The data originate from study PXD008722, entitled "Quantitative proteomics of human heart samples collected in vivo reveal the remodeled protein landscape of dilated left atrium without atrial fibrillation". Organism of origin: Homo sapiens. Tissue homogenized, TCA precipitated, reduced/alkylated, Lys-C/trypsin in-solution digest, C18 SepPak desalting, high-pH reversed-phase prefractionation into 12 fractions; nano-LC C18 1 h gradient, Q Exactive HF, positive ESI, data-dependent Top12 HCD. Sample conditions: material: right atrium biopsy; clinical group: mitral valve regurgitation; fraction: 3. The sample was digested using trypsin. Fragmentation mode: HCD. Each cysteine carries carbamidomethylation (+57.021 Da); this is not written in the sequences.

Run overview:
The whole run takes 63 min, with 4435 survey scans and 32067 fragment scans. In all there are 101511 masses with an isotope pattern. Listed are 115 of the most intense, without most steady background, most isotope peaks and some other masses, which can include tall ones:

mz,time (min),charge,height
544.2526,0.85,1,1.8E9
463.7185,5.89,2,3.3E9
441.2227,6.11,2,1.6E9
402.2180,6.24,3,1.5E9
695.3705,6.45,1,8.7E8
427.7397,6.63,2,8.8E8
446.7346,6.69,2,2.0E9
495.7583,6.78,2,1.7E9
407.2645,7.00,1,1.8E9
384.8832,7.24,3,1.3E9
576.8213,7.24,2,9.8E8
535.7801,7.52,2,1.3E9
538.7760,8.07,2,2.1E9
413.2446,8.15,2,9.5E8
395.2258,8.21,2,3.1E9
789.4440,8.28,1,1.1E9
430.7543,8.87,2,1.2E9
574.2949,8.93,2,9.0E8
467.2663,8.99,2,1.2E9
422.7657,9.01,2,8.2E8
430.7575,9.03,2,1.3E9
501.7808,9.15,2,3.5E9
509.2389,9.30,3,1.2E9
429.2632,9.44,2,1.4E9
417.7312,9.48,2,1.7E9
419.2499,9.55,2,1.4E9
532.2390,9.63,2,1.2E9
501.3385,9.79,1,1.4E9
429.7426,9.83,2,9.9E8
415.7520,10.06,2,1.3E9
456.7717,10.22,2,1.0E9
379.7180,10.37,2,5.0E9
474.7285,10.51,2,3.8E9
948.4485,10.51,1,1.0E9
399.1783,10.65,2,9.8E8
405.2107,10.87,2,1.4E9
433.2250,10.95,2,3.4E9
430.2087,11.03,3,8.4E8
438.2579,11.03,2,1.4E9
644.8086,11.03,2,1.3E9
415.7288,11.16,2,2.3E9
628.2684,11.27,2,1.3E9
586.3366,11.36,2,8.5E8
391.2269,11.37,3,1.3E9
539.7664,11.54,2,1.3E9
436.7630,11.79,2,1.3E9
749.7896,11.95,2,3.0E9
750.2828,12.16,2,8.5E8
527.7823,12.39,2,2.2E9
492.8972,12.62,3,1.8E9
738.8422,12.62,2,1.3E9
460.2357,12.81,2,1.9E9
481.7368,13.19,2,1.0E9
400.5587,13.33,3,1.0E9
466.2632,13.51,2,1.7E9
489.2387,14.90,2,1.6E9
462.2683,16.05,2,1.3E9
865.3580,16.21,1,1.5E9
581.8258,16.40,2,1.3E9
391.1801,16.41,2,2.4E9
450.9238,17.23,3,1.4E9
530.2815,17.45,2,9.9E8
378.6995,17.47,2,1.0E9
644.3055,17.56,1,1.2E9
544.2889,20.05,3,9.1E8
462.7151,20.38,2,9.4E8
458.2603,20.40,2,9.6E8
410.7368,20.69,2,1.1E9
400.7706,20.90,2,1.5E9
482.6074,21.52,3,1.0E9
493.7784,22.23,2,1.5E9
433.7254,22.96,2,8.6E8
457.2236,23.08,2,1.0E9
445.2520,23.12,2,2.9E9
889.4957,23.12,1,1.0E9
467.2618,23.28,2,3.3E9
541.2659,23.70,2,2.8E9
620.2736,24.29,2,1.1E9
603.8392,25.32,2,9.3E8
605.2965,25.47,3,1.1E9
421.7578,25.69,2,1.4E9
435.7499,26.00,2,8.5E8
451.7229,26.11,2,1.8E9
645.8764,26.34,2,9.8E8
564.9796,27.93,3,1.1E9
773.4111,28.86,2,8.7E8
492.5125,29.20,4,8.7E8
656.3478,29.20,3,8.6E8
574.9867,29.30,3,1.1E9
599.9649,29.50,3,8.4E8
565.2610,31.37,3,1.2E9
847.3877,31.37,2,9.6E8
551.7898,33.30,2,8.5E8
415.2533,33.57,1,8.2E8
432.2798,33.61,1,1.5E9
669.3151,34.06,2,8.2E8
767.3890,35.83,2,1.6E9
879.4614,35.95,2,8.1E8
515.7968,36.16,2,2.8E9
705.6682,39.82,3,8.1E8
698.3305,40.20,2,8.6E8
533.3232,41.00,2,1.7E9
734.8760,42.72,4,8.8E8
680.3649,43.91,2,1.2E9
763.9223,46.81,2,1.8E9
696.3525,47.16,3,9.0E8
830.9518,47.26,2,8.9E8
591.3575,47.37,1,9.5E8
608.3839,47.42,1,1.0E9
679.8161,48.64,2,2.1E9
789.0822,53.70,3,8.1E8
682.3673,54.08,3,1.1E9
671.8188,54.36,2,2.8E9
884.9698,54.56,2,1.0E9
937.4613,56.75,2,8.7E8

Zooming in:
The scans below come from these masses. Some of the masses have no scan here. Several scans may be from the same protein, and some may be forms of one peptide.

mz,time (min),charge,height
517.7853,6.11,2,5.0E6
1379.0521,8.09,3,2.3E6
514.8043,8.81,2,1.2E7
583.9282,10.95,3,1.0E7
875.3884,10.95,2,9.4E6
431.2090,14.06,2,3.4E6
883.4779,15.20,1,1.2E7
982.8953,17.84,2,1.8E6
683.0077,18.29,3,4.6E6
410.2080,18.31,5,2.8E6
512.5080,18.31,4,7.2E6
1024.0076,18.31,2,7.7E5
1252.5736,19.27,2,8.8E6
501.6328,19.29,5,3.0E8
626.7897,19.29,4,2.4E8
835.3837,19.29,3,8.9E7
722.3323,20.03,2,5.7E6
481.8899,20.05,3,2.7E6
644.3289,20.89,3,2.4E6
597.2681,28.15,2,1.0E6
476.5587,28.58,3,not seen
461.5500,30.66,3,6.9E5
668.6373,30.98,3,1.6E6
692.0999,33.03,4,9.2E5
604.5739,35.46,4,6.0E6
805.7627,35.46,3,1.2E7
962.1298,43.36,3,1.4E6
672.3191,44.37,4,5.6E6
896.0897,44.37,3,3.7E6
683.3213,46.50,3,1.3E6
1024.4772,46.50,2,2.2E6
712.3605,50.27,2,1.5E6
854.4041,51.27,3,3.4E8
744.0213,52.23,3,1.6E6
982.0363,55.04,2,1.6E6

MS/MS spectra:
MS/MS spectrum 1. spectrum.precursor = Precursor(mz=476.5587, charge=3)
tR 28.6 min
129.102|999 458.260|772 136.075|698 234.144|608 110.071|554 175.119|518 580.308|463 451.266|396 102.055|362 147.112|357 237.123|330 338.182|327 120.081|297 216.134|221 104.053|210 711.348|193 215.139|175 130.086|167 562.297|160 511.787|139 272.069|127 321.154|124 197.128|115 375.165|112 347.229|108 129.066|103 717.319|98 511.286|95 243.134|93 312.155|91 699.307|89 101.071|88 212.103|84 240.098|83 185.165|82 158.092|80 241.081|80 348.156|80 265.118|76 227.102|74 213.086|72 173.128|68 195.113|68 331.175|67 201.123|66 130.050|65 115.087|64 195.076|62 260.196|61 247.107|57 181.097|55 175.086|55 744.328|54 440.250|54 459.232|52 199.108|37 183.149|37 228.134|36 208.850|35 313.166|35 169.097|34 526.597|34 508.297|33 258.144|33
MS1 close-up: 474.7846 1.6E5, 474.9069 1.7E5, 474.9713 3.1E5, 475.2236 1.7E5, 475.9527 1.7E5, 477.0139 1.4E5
Likeliest peptide: KW[Oxidation]QEEMELYR, 0.75
Source protein: Apolipoprotein A-I (APOA1, P02647), if the peptide is right
Peak labels: 175.119 y1, 338.182 y2, 451.266 y3, 580.308 y4, 711.348 y5, 331.175 b2, 459.232 b3, 717.319 b5, 158.092 y1-NH3, 321.154 y2-NH3, 562.297 y4-H2O, 313.166 b2-H2O, 699.307 b5-H2O, 101.071 immonium Q, 102.055 immonium E, 104.053 immonium M, 136.075 immonium Y

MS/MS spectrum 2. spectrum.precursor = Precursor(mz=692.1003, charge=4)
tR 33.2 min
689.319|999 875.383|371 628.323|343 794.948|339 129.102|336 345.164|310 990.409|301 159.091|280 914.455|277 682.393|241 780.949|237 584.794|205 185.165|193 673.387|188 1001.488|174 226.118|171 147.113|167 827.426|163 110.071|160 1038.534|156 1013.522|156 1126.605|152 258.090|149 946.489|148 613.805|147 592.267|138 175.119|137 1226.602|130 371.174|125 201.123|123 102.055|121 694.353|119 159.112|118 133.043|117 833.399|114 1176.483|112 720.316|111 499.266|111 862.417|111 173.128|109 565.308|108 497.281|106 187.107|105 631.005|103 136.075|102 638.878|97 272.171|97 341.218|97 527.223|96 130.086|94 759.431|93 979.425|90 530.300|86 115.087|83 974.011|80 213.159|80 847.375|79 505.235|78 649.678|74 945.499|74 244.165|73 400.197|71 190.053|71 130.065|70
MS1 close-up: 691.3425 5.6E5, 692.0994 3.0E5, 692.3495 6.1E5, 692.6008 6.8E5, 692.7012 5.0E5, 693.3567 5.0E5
Likeliest peptide: RPRPGVSKDGLLSPGAWN[Deamidated]GEPSGEGSR at M+1, 0.90
Source protein: Junctophilin-2 (JPH2, Q9BR39)
Peak labels: 175.119 y1, 505.235 y5, 592.267 y6, 689.319 y7, 345.164 y7^2, 875.383 y9, 990.409 y10, 1176.483 y11, 497.281 b9^2, 638.878 b12^2, 682.393 b13^2, 759.431 b15^2, 794.948 b16^2, 530.300 b16^3, 945.499 b18^2, 974.011 b19^2, 649.678 b19^3, 1038.534 b20^2, 673.387 b13-H2O^2, 159.112 int. VS-CO, 173.128 int. LS-CO, 187.107 int. VS, 201.123 int. LS, 226.118 int. PGA, 527.223 int. PGAWN[Deamidated], 102.055 immonium E, 159.091 immonium W

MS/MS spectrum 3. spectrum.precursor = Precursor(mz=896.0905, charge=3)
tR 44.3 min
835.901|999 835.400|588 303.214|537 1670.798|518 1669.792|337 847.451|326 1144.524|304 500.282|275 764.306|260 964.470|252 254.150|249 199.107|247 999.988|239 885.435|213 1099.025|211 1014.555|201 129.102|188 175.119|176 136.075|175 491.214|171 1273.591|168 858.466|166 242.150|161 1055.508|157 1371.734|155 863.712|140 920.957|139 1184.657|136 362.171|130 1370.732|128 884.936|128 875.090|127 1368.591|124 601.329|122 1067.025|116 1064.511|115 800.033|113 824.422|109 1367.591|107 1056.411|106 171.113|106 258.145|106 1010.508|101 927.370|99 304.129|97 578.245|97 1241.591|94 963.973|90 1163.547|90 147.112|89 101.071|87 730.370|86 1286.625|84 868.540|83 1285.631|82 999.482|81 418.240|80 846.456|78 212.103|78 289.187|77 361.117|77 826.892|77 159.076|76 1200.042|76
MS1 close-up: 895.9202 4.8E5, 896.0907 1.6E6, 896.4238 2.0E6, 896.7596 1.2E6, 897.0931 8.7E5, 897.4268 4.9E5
Likeliest peptide: GTLQCEASAVPSAEFQWYKDDKR, 0.99
Source protein: Neurotrimin (NTM, Q9P121)
Peak labels: 175.119 y1, 303.214 y2, 418.240 y3, 824.422 y6, 1010.508 y7, 1285.631 y9, 1669.792 y13, 835.400 y13^2, 884.936 y14^2, 963.973 y16^2, 999.482 y17^2, 159.076 b2, 826.892 y13-NH3^2, 254.150 b3-H2O, 258.145 int. SAV, 361.117 int. CEA, 101.071 immonium Q, 136.075 immonium Y, 835.901 y13^2 isotope, 885.435 y14^2 isotope, 1286.625 y9 isotope, 1670.798 y13 isotope

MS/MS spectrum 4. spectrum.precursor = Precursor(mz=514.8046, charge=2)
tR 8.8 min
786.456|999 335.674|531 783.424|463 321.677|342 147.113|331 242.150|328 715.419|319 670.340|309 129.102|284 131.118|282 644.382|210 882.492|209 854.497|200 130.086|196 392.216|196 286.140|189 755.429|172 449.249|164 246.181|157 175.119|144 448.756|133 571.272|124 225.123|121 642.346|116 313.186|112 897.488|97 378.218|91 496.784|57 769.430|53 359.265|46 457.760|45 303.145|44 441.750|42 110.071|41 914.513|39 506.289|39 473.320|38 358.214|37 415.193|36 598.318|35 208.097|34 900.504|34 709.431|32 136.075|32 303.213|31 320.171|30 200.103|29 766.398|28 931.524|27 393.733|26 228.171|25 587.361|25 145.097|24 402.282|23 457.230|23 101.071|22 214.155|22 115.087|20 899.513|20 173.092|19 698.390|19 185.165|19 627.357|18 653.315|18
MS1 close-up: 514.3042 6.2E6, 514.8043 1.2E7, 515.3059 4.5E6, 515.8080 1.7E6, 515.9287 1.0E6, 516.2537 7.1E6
Likeliest peptide: YRHNVLVK, 0.99
Source protein: Junctophilin-2 (JPH2, Q9BR39)
Peak labels: 147.113 y1, 246.181 y2, 359.265 y3, 709.431 y6, 320.171 b2, 457.230 b3, 571.272 b4, 286.140 b4^2, 670.340 b5, 335.674 b5^2, 783.424 b6, 392.216 b6^2, 882.492 b7, 441.750 b7^2, 129.102 y1-H2O, 130.086 y1-NH3, 228.171 y2-H2O, 303.145 b2-NH3, 653.315 b5-NH3, 766.398 b6-NH3, 642.346 a5, 755.429 a6, 854.497 a7, 506.289 precursor-NH3^2, 110.071 immonium H, 136.075 immonium Y

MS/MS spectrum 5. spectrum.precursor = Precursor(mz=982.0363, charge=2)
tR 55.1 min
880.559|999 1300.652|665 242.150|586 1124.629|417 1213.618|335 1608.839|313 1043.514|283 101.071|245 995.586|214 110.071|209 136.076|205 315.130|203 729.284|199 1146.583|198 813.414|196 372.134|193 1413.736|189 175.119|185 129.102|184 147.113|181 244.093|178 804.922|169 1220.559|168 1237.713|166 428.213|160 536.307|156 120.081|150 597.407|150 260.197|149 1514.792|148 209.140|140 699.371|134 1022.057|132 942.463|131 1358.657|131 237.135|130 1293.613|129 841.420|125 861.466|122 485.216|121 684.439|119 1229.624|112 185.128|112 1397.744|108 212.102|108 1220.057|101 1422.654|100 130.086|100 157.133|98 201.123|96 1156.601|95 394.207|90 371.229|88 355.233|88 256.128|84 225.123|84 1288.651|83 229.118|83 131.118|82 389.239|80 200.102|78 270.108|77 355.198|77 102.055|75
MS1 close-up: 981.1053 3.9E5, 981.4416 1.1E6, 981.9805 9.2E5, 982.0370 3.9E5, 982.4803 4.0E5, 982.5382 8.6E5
Likeliest peptide: LQLPNCIEDPVSPIVLR, 0.99
Source protein: Integrin alpha-M (ITGAM, P11215)
Peak labels: 175.119 y1, 597.407 y5, 684.439 y6, 880.559 y8, 995.586 y9, 1124.629 y10, 1237.713 y11, 1397.744 y12, 699.371 y12^2, 1608.839 y14, 804.922 y14^2, 861.466 y15^2, 242.150 b2, 355.233 b3, 225.123 b2-NH3, 372.134 int. PNC, 485.216 int. LPNC, 729.284 int. PNCIED, 101.071 immonium Q, 102.055 immonium E
Looks chimeric with: IAQDLEM[Oxidation]YGINYFEIK/2 at m/z 981.98, with 147.113 y1, 185.128 b2, 260.197 y2, 389.239 y3, 428.213 b4, 536.307 y4, 813.414 y6, 1146.583 y9, 1293.613 y10, 1422.654 y11

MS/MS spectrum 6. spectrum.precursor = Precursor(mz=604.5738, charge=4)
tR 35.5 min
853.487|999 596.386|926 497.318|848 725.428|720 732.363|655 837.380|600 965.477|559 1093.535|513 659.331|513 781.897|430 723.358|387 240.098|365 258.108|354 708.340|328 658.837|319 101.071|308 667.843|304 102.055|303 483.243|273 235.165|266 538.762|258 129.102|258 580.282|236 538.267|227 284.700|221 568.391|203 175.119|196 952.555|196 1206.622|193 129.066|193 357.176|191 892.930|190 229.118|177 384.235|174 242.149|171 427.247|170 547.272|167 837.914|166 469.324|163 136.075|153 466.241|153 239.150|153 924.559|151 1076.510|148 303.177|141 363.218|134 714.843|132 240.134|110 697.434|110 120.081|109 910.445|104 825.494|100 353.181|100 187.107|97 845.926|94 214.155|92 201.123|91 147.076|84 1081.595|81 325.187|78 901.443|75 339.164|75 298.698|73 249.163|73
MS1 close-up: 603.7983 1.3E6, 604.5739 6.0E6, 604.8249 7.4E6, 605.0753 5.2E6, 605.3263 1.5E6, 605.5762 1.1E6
Likeliest peptide: VRQLVEQVEQIQKEQNYQR, 0.99
Source protein: Transmembrane emp24 domain-containing protein 9 (TMED9, Q9BVK6)
Peak labels: 175.119 y1, 303.177 y2, 466.241 y3, 580.282 y4, 708.340 y5, 837.380 y6, 965.477 y7, 483.243 y7^2, 1093.535 y8, 547.272 y8^2, 1206.622 y9, 667.843 y10^2, 732.363 y11^2, 781.897 y12^2, 845.926 y13^2, 910.445 y14^2, 384.235 b3, 497.318 b4, 249.163 b4^2, 596.386 b5, 298.698 b5^2, 725.428 b6, 363.218 b6^2, 853.487 b7, 427.247 b7^2, 952.555 b8, 1081.595 b9, 1076.510 y8-NH3, 538.267 y8-H2O^2, 538.762 y8-NH3^2, 658.837 y10-H2O^2, 659.331 y10-NH3^2, 723.358 y11-H2O^2, 901.443 y14-H2O^2, 239.150 b2-NH3, 120.081 b2-NH3^2, 469.324 a4, 568.391 a5, 697.434 a6, 825.494 a7, 924.559 a8, 201.123 int. VE-CO, 214.155 int. QL-CO, 229.118 int. VE, 240.098 int. EQ-H2O, 242.149 int. QL, 258.108 int. EQ, 339.164 int. VEQ-H2O, 357.176 int. VEQ, 101.071 immonium Q, 102.055 immonium E, 136.075 immonium Y

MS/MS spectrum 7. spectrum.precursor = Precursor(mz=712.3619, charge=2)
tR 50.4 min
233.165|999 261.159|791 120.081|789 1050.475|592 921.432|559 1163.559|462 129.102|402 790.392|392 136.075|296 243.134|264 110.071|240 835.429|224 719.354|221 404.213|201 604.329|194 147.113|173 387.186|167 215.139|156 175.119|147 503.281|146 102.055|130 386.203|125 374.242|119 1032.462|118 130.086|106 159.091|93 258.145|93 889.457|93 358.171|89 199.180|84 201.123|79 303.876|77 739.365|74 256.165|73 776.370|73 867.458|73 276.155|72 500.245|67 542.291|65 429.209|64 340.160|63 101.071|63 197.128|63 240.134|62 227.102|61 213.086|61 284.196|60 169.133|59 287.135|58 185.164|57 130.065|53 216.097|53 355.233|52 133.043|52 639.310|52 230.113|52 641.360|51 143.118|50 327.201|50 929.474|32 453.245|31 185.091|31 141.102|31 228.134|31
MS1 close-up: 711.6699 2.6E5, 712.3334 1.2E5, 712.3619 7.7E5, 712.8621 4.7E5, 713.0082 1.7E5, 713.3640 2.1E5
Likeliest peptide: FLIEMADTVQEK, 0.99
Source protein: Inactive phospholipase C-like protein 1 (PLCL1, Q15111)
Peak labels: 147.113 y1, 276.155 y2, 404.213 y3, 604.329 y5, 719.354 y6, 790.392 y7, 1050.475 y9, 1163.559 y10, 261.159 b2, 374.242 b3, 503.281 b4, 921.432 b8, 129.102 y1-H2O, 130.086 y1-NH3, 258.145 y2-H2O, 386.203 y3-H2O, 387.186 y3-NH3, 1032.462 y9-H2O, 233.165 a2, 201.123 int. TV, 215.139 int. IE-CO, 228.134 int. VQ, 243.134 int. IE, 101.071 immonium Q, 102.055 immonium E, 120.081 immonium F

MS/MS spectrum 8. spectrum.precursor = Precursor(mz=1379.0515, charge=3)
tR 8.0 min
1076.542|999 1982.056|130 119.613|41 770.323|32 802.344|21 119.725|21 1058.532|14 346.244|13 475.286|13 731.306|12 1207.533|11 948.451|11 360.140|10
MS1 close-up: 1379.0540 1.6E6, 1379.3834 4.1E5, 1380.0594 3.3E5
Likeliest peptide: none found

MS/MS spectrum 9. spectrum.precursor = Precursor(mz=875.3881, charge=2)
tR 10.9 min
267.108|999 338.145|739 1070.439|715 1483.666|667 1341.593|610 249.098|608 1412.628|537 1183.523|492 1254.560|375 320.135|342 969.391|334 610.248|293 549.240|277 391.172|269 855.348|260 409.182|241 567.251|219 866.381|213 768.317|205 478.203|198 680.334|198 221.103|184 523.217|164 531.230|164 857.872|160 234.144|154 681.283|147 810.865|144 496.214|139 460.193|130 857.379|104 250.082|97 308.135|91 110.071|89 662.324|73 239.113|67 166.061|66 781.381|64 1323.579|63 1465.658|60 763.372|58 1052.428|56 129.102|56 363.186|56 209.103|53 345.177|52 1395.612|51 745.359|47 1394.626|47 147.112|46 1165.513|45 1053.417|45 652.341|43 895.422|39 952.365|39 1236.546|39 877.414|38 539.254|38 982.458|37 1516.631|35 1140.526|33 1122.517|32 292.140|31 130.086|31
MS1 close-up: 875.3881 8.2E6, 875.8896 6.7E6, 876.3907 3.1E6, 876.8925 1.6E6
Likeliest peptide: EHAASALTNSSASCESK, 0.99
Source protein: F-box only protein 40 (FBXO40, Q9UH90)
Peak labels: 147.112 y1, 234.144 y2, 363.186 y3, 523.217 y4, 610.248 y5, 681.283 y6, 768.317 y7, 855.348 y8, 969.391 y9, 1070.439 y10, 1183.523 y11, 1254.560 y12, 1341.593 y13, 1412.628 y14, 1483.666 y15, 810.865 y16^2, 267.108 b2, 338.145 b3, 409.182 b4, 496.214 b5, 567.251 b6, 680.334 b7, 781.381 b8, 895.422 b9, 982.458 b10, 1140.526 b12, 1516.631 b15, 129.102 y1-H2O, 130.086 y1-NH3, 345.177 y3-H2O, 952.365 y9-NH3, 1052.428 y10-H2O, 1053.417 y10-NH3, 1165.513 y11-H2O, 1236.546 y12-H2O, 1323.579 y13-H2O, 1394.626 y14-H2O, 1395.612 y14-NH3, 1465.658 y15-H2O, 249.098 b2-H2O, 320.135 b3-H2O, 391.172 b4-H2O, 478.203 b5-H2O, 549.240 b6-H2O, 662.324 b7-H2O, 763.372 b8-H2O, 877.414 b9-H2O, 1122.517 b12-H2O, 239.113 a2, 539.254 a6, 652.341 a7, 866.381 precursor-H2O^2, 209.103 int. HA, 110.071 immonium H

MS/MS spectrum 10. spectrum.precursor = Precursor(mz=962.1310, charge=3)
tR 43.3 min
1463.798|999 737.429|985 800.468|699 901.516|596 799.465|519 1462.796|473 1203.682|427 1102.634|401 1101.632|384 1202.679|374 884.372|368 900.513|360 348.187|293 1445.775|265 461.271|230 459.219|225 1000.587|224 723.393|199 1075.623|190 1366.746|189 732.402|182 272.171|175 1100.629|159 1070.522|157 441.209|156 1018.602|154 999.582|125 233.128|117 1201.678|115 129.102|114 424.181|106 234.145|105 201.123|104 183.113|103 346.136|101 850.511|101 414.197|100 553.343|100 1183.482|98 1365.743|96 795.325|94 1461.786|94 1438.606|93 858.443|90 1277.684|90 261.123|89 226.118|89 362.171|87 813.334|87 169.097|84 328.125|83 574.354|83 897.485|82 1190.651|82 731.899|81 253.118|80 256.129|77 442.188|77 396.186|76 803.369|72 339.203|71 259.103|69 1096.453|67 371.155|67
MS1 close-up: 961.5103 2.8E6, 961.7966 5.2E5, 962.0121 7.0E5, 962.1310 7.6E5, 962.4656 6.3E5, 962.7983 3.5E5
Likeliest peptide: SEHSN[Deamidated]GTVAPDSPASPASDGPALPSPAIPR at M+1, 0.90
Source protein: Junctophilin-2 (JPH2, Q9BR39)
Peak labels: 272.171 y2, 553.343 y5, 737.429 y7, 850.511 y8, 1018.602 y10, 1075.623 y11, 1190.651 y12, 1277.684 y13, 1445.775 y15, 723.393 y15^2, 813.334 b8, 884.372 b9, 1096.453 b11, 1183.482 b12, 1438.606 b15, 1000.587 y10-H2O, 795.325 b8-H2O, 226.118 int. GPA, 256.129 int. SPA, 339.203 int. GPAL, 371.155 int. APDS

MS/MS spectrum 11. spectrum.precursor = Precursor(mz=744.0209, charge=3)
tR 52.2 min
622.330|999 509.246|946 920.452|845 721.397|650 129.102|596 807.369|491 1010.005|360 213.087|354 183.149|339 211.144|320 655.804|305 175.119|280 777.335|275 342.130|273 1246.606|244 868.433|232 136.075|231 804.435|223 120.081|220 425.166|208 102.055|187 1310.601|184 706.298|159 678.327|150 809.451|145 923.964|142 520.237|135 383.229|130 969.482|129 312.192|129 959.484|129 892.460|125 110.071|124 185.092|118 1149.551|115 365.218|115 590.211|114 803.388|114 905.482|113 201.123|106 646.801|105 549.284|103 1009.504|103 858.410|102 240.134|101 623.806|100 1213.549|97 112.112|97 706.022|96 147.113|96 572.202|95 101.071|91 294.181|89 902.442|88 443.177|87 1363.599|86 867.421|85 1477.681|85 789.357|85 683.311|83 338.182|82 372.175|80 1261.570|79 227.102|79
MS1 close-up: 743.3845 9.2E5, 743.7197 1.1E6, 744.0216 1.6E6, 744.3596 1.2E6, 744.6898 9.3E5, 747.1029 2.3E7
Likeliest peptide: KCFIEEIPDETM[Oxidation]VIGNYR, 0.99
Source protein: Transmembrane emp24 domain-containing protein 9 (TMED9, Q9BVK6)
Peak labels: 175.119 y1, 338.182 y2, 509.246 y4, 622.330 y5, 721.397 y6, 868.433 y7, 969.482 y8, 1213.549 y10, 1310.601 y11, 655.804 y11^2, 549.284 b4, 678.327 b5, 807.369 b6, 920.452 b7, 1261.570 b10, 804.435 y7-CH4SO, 905.482 y8-CH4SO, 1149.551 y10-CH4SO, 1246.606 y11-CH4SO, 623.806 y11-CH4SO^2, 646.801 y11-H2O^2, 789.357 b6-H2O, 902.442 b7-H2O, 892.460 a7, 183.149 int. IP-CO, 185.092 int. PD-CO, 211.144 int. IP, 213.087 int. PD, 342.130 int. PDE, 372.175 int. IEE, 443.177 int. PDET, 590.211 int. PDETM[Oxidation], 102.055 immonium E, 120.081 immonium F, 136.075 immonium Y

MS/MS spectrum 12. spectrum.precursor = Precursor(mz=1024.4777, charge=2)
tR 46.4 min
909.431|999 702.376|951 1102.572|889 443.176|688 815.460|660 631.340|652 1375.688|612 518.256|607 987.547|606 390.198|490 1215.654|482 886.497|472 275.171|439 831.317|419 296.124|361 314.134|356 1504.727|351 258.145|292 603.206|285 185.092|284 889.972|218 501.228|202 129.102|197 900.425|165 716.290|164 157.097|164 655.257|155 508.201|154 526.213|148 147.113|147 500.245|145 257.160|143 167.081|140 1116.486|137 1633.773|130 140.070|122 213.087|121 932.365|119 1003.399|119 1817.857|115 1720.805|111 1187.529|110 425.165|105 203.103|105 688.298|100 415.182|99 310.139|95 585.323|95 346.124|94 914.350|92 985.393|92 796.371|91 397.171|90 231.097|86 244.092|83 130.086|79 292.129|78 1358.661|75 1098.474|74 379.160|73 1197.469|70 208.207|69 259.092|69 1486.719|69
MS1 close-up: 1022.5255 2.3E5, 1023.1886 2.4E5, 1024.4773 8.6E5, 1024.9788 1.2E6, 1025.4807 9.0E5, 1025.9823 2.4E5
Likeliest peptide: ETPSEECLDTALALQDQK, 0.99
Source protein: F-box only protein 40 (FBXO40, Q9UH90)
Peak labels: 147.113 y1, 275.171 y2, 390.198 y3, 518.256 y4, 631.340 y5, 702.376 y6, 815.460 y7, 886.497 y8, 987.547 y9, 1102.572 y10, 1215.654 y11, 1375.688 y12, 1504.727 y13, 1633.773 y14, 1720.805 y15, 1817.857 y16, 909.431 y16^2, 231.097 b2, 415.182 b4, 129.102 y1-H2O, 130.086 y1-NH3, 257.160 y2-H2O, 258.145 y2-NH3, 500.245 y4-H2O, 501.228 y4-NH3, 1358.661 y12-NH3, 1486.719 y13-H2O, 900.425 y16-H2O^2, 213.087 b2-H2O, 310.139 b3-H2O, 397.171 b4-H2O, 526.213 b5-H2O, 655.257 b6-H2O, 203.103 a2, 157.097 int. PS-CO, 167.081 int. PS-H2O, 185.092 int. PS, 244.092 int. QD, 259.092 int. EE, 296.124 int. PSE-H2O, 314.134 int. PSE, 346.124 int. SEE, 443.176 int. PSEE, 603.206 int. PSEEC, 716.290 int. PSEECL

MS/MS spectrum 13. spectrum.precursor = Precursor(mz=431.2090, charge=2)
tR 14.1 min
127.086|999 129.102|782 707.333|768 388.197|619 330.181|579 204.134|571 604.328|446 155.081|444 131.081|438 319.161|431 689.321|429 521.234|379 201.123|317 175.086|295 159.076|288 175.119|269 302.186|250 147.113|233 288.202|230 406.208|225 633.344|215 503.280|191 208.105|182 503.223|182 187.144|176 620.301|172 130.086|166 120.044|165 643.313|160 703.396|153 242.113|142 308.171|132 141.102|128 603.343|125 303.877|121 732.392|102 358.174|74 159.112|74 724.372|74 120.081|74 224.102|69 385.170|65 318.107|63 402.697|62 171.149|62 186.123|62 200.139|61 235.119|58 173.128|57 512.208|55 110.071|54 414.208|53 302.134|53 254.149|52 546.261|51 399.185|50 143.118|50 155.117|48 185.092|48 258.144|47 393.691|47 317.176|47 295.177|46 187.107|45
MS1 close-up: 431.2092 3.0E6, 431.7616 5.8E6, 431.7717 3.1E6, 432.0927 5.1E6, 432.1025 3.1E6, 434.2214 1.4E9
Likeliest peptide: GPSVDW[Oxidation]GK, 0.90
Source protein: UTP--glucose-1-phosphate uridylyltransferase (UGP2, Q16851)
Peak labels: 147.113 y1, 204.134 y2, 406.208 y3, 521.234 y4, 620.301 y5, 707.333 y6, 402.697 y7^2, 155.081 b2, 242.113 b3, 129.102 y1-H2O, 130.086 y1-NH3, 186.123 y2-H2O, 187.107 y2-NH3, 388.197 y3-H2O, 503.223 y4-H2O, 689.321 y6-H2O, 393.691 y7-H2O^2, 224.102 b3-H2O, 127.086 a2, 302.134 int. SVD, 399.185 int. PSVD

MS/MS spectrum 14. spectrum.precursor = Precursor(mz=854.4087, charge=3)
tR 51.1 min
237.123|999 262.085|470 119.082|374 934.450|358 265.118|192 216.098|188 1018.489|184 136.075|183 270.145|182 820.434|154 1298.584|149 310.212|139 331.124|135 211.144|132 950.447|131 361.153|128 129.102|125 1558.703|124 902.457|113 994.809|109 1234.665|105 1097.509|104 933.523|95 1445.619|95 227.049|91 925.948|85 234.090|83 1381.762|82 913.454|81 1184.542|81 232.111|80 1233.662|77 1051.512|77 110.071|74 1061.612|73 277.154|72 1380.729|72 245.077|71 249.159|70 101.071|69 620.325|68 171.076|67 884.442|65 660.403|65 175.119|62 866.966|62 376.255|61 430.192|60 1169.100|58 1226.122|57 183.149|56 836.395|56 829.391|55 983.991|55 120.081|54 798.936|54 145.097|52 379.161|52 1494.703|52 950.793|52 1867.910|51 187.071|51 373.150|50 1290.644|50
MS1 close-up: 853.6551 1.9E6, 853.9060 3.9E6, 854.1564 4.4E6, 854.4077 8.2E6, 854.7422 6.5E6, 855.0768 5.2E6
Likeliest peptide: TYNTDVPLVLM[Oxidation]NSFNTDEDTKK, 0.99
Source protein: UTP--glucose-1-phosphate uridylyltransferase (UGP2, Q16851)
Peak labels: 376.255 y3, 620.325 y5, 836.395 y7, 950.447 y8, 1097.509 y9, 1184.542 y10, 1298.584 y11, 1445.619 y12, 1558.703 y13, 829.391 y14^2, 1867.910 y16, 934.450 y16^2, 983.991 y17^2, 265.118 b2, 379.161 b3, 129.102 y1-H2O, 1494.703 y13-CH4SO, 902.457 y16-CH4SO^2, 925.948 y16-NH3^2, 361.153 b3-H2O, 237.123 a2, 183.149 int. PL-CO, 211.144 int. PL, 216.098 int. NT, 245.077 int. DE, 310.212 int. VPL, 331.124 int. NTD, 430.192 int. NTDV, 120.081 immonium F, 136.075 immonium Y
Looks chimeric with: TCVADESAENCDKSLHTLFGDKLCTVATLR/4 at m/z 853.65, with 175.119 y1, 262.085 b2, 660.403 y6, 820.434 y7, 933.523 y8, 1061.612 y9, 1233.662 y11, 1380.729 y12

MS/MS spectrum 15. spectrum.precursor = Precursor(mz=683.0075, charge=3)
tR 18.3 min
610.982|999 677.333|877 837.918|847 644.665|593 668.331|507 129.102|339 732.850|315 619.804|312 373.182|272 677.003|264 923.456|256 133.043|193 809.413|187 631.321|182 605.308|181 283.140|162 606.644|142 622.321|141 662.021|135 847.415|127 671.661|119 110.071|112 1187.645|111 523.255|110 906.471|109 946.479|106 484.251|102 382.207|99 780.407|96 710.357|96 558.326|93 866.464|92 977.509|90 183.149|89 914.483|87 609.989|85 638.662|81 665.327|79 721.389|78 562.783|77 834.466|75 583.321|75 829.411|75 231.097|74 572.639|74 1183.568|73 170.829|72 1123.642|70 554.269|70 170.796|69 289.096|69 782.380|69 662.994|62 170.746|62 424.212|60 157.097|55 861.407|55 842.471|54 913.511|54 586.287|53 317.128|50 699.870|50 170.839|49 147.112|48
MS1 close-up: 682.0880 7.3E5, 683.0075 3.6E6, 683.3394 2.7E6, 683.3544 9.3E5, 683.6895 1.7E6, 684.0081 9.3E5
Likeliest peptide: TDRPLPENPYHSRPRPD, 0.90
Source protein: NADH dehydrogenase [ubiquinone] 1 alpha subcomplex subunit 8 (NDUFA8, P51970)
Peak labels: 231.097 y2, 484.251 y4, 562.783 y9^2, 619.804 y10^2, 732.850 y12^2, 837.918 y14^2, 610.982 y15^3, 373.182 b3, 583.321 b5, 809.413 b7, 923.456 b8, 1183.568 b10, 782.380 b13^2, 710.357 y6-NH3, 847.415 y7-NH3, 424.212 y7-NH3^2, 554.269 y9-NH3^2, 829.411 y14-NH3^2, 677.003 precursor-H2O^3, 677.333 precursor-NH3^3, 110.071 immonium H

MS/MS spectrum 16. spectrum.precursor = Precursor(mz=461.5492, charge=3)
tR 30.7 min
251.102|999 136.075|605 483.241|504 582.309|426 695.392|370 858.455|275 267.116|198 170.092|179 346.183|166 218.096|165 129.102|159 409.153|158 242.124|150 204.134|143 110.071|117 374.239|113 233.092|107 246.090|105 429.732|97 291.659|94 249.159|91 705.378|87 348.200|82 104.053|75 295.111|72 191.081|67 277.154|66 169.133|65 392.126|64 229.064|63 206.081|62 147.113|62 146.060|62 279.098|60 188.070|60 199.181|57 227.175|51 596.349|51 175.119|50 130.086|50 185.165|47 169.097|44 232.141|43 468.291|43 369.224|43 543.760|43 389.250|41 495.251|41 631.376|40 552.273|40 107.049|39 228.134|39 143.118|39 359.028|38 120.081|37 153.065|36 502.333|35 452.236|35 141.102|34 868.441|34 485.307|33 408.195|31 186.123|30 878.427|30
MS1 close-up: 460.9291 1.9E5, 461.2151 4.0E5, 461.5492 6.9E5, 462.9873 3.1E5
Likeliest peptide: DYNMYLVHNGR at M+1, 0.99
Source protein: F-box only protein 40 (FBXO40, Q9UH90)
Peak labels: 175.119 y1, 232.141 y2, 346.183 y3, 483.241 y4, 242.124 y4^2, 582.309 y5, 291.659 y5^2, 695.392 y6, 348.200 y6^2, 858.455 y7, 429.732 y7^2, 495.251 y8^2, 552.273 y9^2, 279.098 b2, 543.760 y9-NH3^2, 251.102 a2, 218.096 int. NM-CO, 246.090 int. NM, 249.159 int. YL-CO, 267.116 int. MY-CO, 277.154 int. YL, 295.111 int. MY, 408.195 int. MYL, 409.153 int. YNM, 104.053 immonium M, 110.071 immonium H, 136.075 immonium Y

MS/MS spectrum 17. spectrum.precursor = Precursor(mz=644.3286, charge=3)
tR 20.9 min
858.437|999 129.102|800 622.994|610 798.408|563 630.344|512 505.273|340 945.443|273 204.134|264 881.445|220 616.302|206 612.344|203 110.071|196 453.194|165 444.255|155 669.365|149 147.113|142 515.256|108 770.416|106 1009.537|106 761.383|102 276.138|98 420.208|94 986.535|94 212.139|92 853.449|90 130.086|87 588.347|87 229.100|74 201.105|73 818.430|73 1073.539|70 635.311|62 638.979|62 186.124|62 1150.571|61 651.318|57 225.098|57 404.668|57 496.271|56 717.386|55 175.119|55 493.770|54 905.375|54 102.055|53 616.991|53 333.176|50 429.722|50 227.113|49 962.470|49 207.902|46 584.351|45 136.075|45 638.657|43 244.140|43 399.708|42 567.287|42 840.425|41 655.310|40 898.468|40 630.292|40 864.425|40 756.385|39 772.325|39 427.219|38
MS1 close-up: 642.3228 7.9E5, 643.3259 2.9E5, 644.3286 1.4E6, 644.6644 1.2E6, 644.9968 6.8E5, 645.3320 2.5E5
Likeliest peptide: SRLSPAGEM[Oxidation]KPMPLSEGK, 0.99
Source protein: Bcl-2-like protein 13 (BCL2L13, Q9BXK5)
Peak labels: 147.113 y1, 204.134 y2, 333.176 y3, 420.208 y4, 630.344 y6, 761.383 y7, 858.437 y8, 429.722 y8^2, 986.535 y9, 493.770 y9^2, 567.287 y10^2, 244.140 b2, 444.255 b4, 612.344 b6, 669.365 b7, 798.408 b8, 399.708 b8^2, 945.443 b9, 1073.539 b10, 651.318 b12^2, 756.385 b14^2, 864.425 b16^2, 129.102 y1-H2O, 130.086 y1-NH3, 186.124 y2-H2O, 840.425 y8-H2O, 227.113 b2-NH3, 881.445 b9-CH4SO, 1009.537 b10-CH4SO, 584.351 a6, 770.416 a8, 622.994 precursor-CH4SO^3, 638.657 precursor-NH3^3, 201.105 int. PM-CO, 229.100 int. PM, 276.138 int. M[Oxidation]K, 427.219 int. PLSE, 630.292 int. PAGEM[Oxidation]K, 655.310 int. PMPLSE, 102.055 immonium E

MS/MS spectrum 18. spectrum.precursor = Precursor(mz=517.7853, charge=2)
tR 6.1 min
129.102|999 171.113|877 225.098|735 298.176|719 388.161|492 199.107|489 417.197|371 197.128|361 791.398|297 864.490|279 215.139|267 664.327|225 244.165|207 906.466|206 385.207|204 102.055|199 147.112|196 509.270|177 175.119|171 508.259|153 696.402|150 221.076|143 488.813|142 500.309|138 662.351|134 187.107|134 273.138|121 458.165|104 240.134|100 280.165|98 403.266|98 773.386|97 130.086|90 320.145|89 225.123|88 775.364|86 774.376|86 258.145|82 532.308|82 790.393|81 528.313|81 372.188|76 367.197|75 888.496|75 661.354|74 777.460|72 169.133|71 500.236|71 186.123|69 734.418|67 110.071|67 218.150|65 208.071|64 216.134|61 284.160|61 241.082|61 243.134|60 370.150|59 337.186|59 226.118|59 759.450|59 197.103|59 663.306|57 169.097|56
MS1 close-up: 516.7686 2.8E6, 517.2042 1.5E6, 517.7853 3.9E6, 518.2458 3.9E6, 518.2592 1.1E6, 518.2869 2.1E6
Likeliest peptide: KGDKTNFPK, 0.90
Source protein: Peptidyl-prolyl cis-trans isomerase FKBP3 (FKBP3, Q00688)
Peak labels: 147.112 y1, 244.165 y2, 734.418 y6, 906.466 y8, 186.123 b2, 791.398 b7, 129.102 y1-H2O, 130.086 y1-NH3, 169.097 b2-NH3, 773.386 b7-H2O, 774.376 b7-NH3, 509.270 precursor-NH3^2
Looks chimeric with: QLEEEGKAK/2 at m/z 516.27, with 218.150 y2, 403.266 y4, 500.236 b4, 532.308 y5, 661.354 y6, 790.393 y7

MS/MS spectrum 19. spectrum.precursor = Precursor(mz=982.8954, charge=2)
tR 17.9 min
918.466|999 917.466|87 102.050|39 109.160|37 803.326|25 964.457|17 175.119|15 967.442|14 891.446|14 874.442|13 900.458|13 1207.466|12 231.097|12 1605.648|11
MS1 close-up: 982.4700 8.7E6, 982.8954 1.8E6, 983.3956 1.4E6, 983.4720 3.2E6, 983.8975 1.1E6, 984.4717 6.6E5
Likeliest peptide: TEEPATEEEEESAGDGER, 0.60
Source protein: Striatin-interacting protein 2 (STRIP2, Q9ULQ0), if the peptide is right
Peak labels: 175.119 y1, 1207.466 y11, 1605.648 y15, 803.326 y15^2, 231.097 b2

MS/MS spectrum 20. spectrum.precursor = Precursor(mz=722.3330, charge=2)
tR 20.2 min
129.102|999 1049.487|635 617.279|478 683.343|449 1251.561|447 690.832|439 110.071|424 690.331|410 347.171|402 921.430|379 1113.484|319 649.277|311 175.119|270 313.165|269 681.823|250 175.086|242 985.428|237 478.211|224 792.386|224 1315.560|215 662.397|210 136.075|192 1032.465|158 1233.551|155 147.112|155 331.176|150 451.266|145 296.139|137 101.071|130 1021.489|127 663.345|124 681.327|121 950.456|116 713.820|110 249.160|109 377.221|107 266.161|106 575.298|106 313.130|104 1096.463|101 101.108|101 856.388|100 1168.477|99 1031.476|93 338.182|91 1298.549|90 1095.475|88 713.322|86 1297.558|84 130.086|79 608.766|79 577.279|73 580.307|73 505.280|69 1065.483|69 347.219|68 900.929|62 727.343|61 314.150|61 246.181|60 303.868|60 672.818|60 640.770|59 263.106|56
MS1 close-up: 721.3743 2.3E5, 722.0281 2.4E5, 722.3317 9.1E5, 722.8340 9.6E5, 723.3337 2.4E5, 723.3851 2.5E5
Likeliest peptide: KW[Oxidation]QEEM[Oxidation]ELYR, 0.90
Source protein: Apolipoprotein A-I (APOA1, P02647)
Peak labels: 175.119 y1, 338.182 y2, 451.266 y3, 580.307 y4, 727.343 y5, 856.388 y6, 985.428 y7, 1113.484 y8, 1315.560 y9, 331.176 b2, 663.345 y5-CH4SO, 792.386 y6-CH4SO, 921.430 y7-CH4SO, 1049.487 y8-CH4SO, 1095.475 y8-H2O, 1096.463 y8-NH3, 1251.561 y9-CH4SO, 1297.558 y9-H2O, 649.277 y9-H2O^2, 313.165 b2-H2O, 314.150 b2-NH3, 101.108 a1, 690.331 precursor-CH4SO^2, 713.322 precursor-H2O^2, 713.820 precursor-NH3^2, 101.071 immonium Q, 136.075 immonium Y, 690.832 precursor-CH4SO^2 isotope

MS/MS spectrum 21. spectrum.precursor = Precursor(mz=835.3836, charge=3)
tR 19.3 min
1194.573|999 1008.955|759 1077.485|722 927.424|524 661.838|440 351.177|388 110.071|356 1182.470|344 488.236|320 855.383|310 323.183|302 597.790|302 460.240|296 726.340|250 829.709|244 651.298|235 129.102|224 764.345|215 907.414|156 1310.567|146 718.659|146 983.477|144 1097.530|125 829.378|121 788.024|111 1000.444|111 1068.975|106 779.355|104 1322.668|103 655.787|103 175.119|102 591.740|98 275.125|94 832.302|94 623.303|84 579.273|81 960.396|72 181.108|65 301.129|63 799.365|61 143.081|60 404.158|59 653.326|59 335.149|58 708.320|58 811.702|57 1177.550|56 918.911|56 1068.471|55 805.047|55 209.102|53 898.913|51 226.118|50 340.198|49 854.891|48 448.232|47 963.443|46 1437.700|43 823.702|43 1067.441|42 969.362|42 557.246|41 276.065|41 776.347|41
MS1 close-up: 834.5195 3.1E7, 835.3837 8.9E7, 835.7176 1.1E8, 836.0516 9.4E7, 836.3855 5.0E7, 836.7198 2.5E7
Likeliest peptide: AAAHHYGAQCDKPNKEFMLCR, 0.99
Source protein: NADH dehydrogenase [ubiquinone] 1 alpha subcomplex subunit 8 (NDUFA8, P51970)
Peak labels: 175.119 y1, 335.149 y2, 448.232 y3, 579.273 y4, 726.340 y5, 855.383 y6, 983.477 y7, 1097.530 y8, 1194.573 y9, 597.790 y9^2, 1322.668 y10, 661.838 y10^2, 1437.700 y11, 799.365 y12^2, 898.913 y14^2, 927.424 y15^2, 1008.955 y16^2, 1077.485 y17^2, 764.345 y18^3, 788.024 y19^3, 811.702 y20^3, 143.081 b2, 351.177 b4, 488.236 b5, 651.298 b6, 708.320 b7, 779.355 b8, 907.414 b9, 1067.441 b10, 1182.470 b11, 591.740 b11^2, 1310.567 b12, 655.787 b12^2, 963.443 b17^2, 1177.550 y9-NH3, 653.326 y10-NH3^2, 918.911 y15-NH3^2, 1000.444 y16-NH3^2, 1068.471 y17-H2O^2, 1068.975 y17-NH3^2, 323.183 a4, 460.240 a5, 623.303 a6, 829.378 precursor-H2O^3, 829.709 precursor-NH3^3, 181.108 int. AH-CO, 209.102 int. AH, 275.125 int. HH, 276.065 int. CD, 301.129 int. HY, 340.198 int. KPN, 404.158 int. CDK, 110.071 immonium H

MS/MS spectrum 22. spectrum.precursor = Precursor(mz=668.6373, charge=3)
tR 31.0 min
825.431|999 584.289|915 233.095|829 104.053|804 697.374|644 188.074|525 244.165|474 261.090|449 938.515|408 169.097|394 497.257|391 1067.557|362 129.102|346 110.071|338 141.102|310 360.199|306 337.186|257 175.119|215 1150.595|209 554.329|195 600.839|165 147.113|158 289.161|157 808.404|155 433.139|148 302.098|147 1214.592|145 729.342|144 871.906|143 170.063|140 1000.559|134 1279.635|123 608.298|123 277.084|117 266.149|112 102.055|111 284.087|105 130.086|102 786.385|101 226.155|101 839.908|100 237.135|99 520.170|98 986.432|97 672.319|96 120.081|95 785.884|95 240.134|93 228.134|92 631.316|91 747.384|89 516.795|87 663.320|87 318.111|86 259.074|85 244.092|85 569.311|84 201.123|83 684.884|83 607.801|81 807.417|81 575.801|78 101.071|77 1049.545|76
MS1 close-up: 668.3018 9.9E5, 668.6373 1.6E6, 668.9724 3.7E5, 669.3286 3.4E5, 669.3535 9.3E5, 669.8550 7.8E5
Likeliest peptide: unassigned
Some peaks fit a peptide that may have been co-isolated: MEGDLNEM[Oxidation]EIQLSHANR/3 at m/z 668.30, with 175.119 y1, 261.090 b2, 289.161 y2, 318.111 b3, 360.199 y3, 433.139 b4, 497.257 y4, 584.289 y5, 697.374 y6, 825.431 y7, 938.515 y8, 1067.557 y9, 1214.592 y10

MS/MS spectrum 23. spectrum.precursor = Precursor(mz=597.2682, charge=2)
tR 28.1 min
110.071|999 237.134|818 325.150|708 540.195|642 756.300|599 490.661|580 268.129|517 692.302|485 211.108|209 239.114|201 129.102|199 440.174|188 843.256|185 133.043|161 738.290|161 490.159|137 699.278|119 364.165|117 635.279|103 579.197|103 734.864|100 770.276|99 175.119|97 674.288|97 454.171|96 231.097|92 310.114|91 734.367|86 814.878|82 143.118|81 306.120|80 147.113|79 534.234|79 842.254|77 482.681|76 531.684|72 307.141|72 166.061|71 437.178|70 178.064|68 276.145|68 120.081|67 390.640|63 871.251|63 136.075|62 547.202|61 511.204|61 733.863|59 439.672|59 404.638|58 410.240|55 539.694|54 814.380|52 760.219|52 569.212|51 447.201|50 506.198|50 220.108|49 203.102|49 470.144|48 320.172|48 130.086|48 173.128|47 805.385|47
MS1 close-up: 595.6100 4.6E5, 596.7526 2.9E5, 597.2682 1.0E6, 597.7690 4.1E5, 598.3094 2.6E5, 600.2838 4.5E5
Likeliest peptide: LN[Ammonia-loss]GGLGTSM[Oxidation]GCK, 0.75
Source protein: UTP--glucose-1-phosphate uridylyltransferase (UGP2, Q16851), if the peptide is right
Peak labels: 147.113 y1, 307.141 y2, 364.165 y3, 511.204 y4, 699.278 y6, 756.300 y7, 211.108 b2, 268.129 b3, 325.150 b4, 129.102 y1-H2O, 130.086 y1-NH3, 447.201 y4-CH4SO, 534.234 y5-CH4SO, 635.279 y6-CH4SO, 692.302 y7-CH4SO, 738.290 y7-H2O, 805.385 y8-CH4SO, 133.043 immonium C(cam)

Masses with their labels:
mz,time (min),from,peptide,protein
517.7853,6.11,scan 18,KGDKTNFPK,FKBP3
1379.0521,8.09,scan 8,unknown,-
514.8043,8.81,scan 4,YRHNVLVK,JPH2
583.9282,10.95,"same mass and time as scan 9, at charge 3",EHAASALTNSSASCESK,FBXO40
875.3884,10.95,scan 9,EHAASALTNSSASCESK,FBXO40
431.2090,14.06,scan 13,GPSVDW[Oxidation]GK,UGP2
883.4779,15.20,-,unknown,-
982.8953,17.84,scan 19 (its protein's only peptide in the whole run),TEEPATEEEEESAGDGER (uncertain),"STRIP2, if the peptide is right (rests on one peptide)"
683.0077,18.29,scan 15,TDRPLPENPYHSRPRPD,NDUFA8
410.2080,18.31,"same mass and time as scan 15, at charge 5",TDRPLPENPYHSRPRPD,NDUFA8
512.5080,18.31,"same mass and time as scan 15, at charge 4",TDRPLPENPYHSRPRPD,NDUFA8
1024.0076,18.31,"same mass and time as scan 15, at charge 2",TDRPLPENPYHSRPRPD,NDUFA8
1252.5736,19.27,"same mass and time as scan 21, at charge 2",AAAHHYGAQCDKPNKEFMLCR,NDUFA8
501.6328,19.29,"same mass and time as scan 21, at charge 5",AAAHHYGAQCDKPNKEFMLCR,NDUFA8
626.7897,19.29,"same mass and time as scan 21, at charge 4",AAAHHYGAQCDKPNKEFMLCR,NDUFA8
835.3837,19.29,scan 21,AAAHHYGAQCDKPNKEFMLCR,NDUFA8
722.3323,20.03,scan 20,KW[Oxidation]QEEM[Oxidation]ELYR,APOA1
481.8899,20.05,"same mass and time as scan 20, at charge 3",KW[Oxidation]QEEM[Oxidation]ELYR,APOA1
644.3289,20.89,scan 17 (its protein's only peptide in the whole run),SRLSPAGEM[Oxidation]KPMPLSEGK,BCL2L13 (rests on one peptide)
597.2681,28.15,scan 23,LN[Ammonia-loss]GGLGTSM[Oxidation]GCK (uncertain),"UGP2, if the peptide is right"
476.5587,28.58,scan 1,KW[Oxidation]QEEMELYR (uncertain),"APOA1, if the peptide is right"
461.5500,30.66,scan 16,DYNMYLVHNGR at M+1,FBXO40
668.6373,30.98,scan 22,unknown,-
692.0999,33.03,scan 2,RPRPGVSKDGLLSPGAWN[Deamidated]GEPSGEGSR at M+1,JPH2
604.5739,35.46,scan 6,VRQLVEQVEQIQKEQNYQR,TMED9
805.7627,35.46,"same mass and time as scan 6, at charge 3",VRQLVEQVEQIQKEQNYQR,TMED9
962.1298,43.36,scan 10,SEHSN[Deamidated]GTVAPDSPASPASDGPALPSPAIPR at M+1,JPH2
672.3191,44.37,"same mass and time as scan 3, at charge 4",GTLQCEASAVPSAEFQWYKDDKR,NTM
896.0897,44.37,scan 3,GTLQCEASAVPSAEFQWYKDDKR,NTM
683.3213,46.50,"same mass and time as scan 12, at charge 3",ETPSEECLDTALALQDQK,FBXO40
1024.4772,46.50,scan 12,ETPSEECLDTALALQDQK,FBXO40
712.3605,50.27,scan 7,FLIEMADTVQEK,PLCL1
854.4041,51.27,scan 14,TYNTDVPLVLM[Oxidation]NSFNTDEDTKK,UGP2
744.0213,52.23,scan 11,KCFIEEIPDETM[Oxidation]VIGNYR,TMED9
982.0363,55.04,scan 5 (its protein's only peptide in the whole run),LQLPNCIEDPVSPIVLR,ITGAM (rests on one peptide)

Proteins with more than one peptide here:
- Scans 2, 4 and 10: 3 peptides of Junctophilin-2 (JPH2, Q9BR39). These scans cover residues 168-197, 341-348 and 496-522 of its 696 residues.
- Scans 6 and 11: 2 peptides of Transmembrane emp24 domain-containing protein 9 (TMED9, Q9BVK6). These scans cover residues 48-65 and 168-186 of its 235 residues.
- Scans 9, 12 and 16: 3 peptides of F-box only protein 40 (FBXO40, Q9UH90). These scans cover residues 118-135, 225-241 and 306-316 of its 709 residues.
- Scans 13 and 14: 2 peptides of UTP--glucose-1-phosphate uridylyltransferase (UGP2, Q16851). These scans cover residues 70-77 and 152-173 of its 508 residues. Scan 23 may belong here too.
- Scans 15 and 21: 2 peptides of NADH dehydrogenase [ubiquinone] 1 alpha subcomplex subunit 8 (NDUFA8, P51970). These scans cover residues 27-47 and 133-149 of its 172 residues.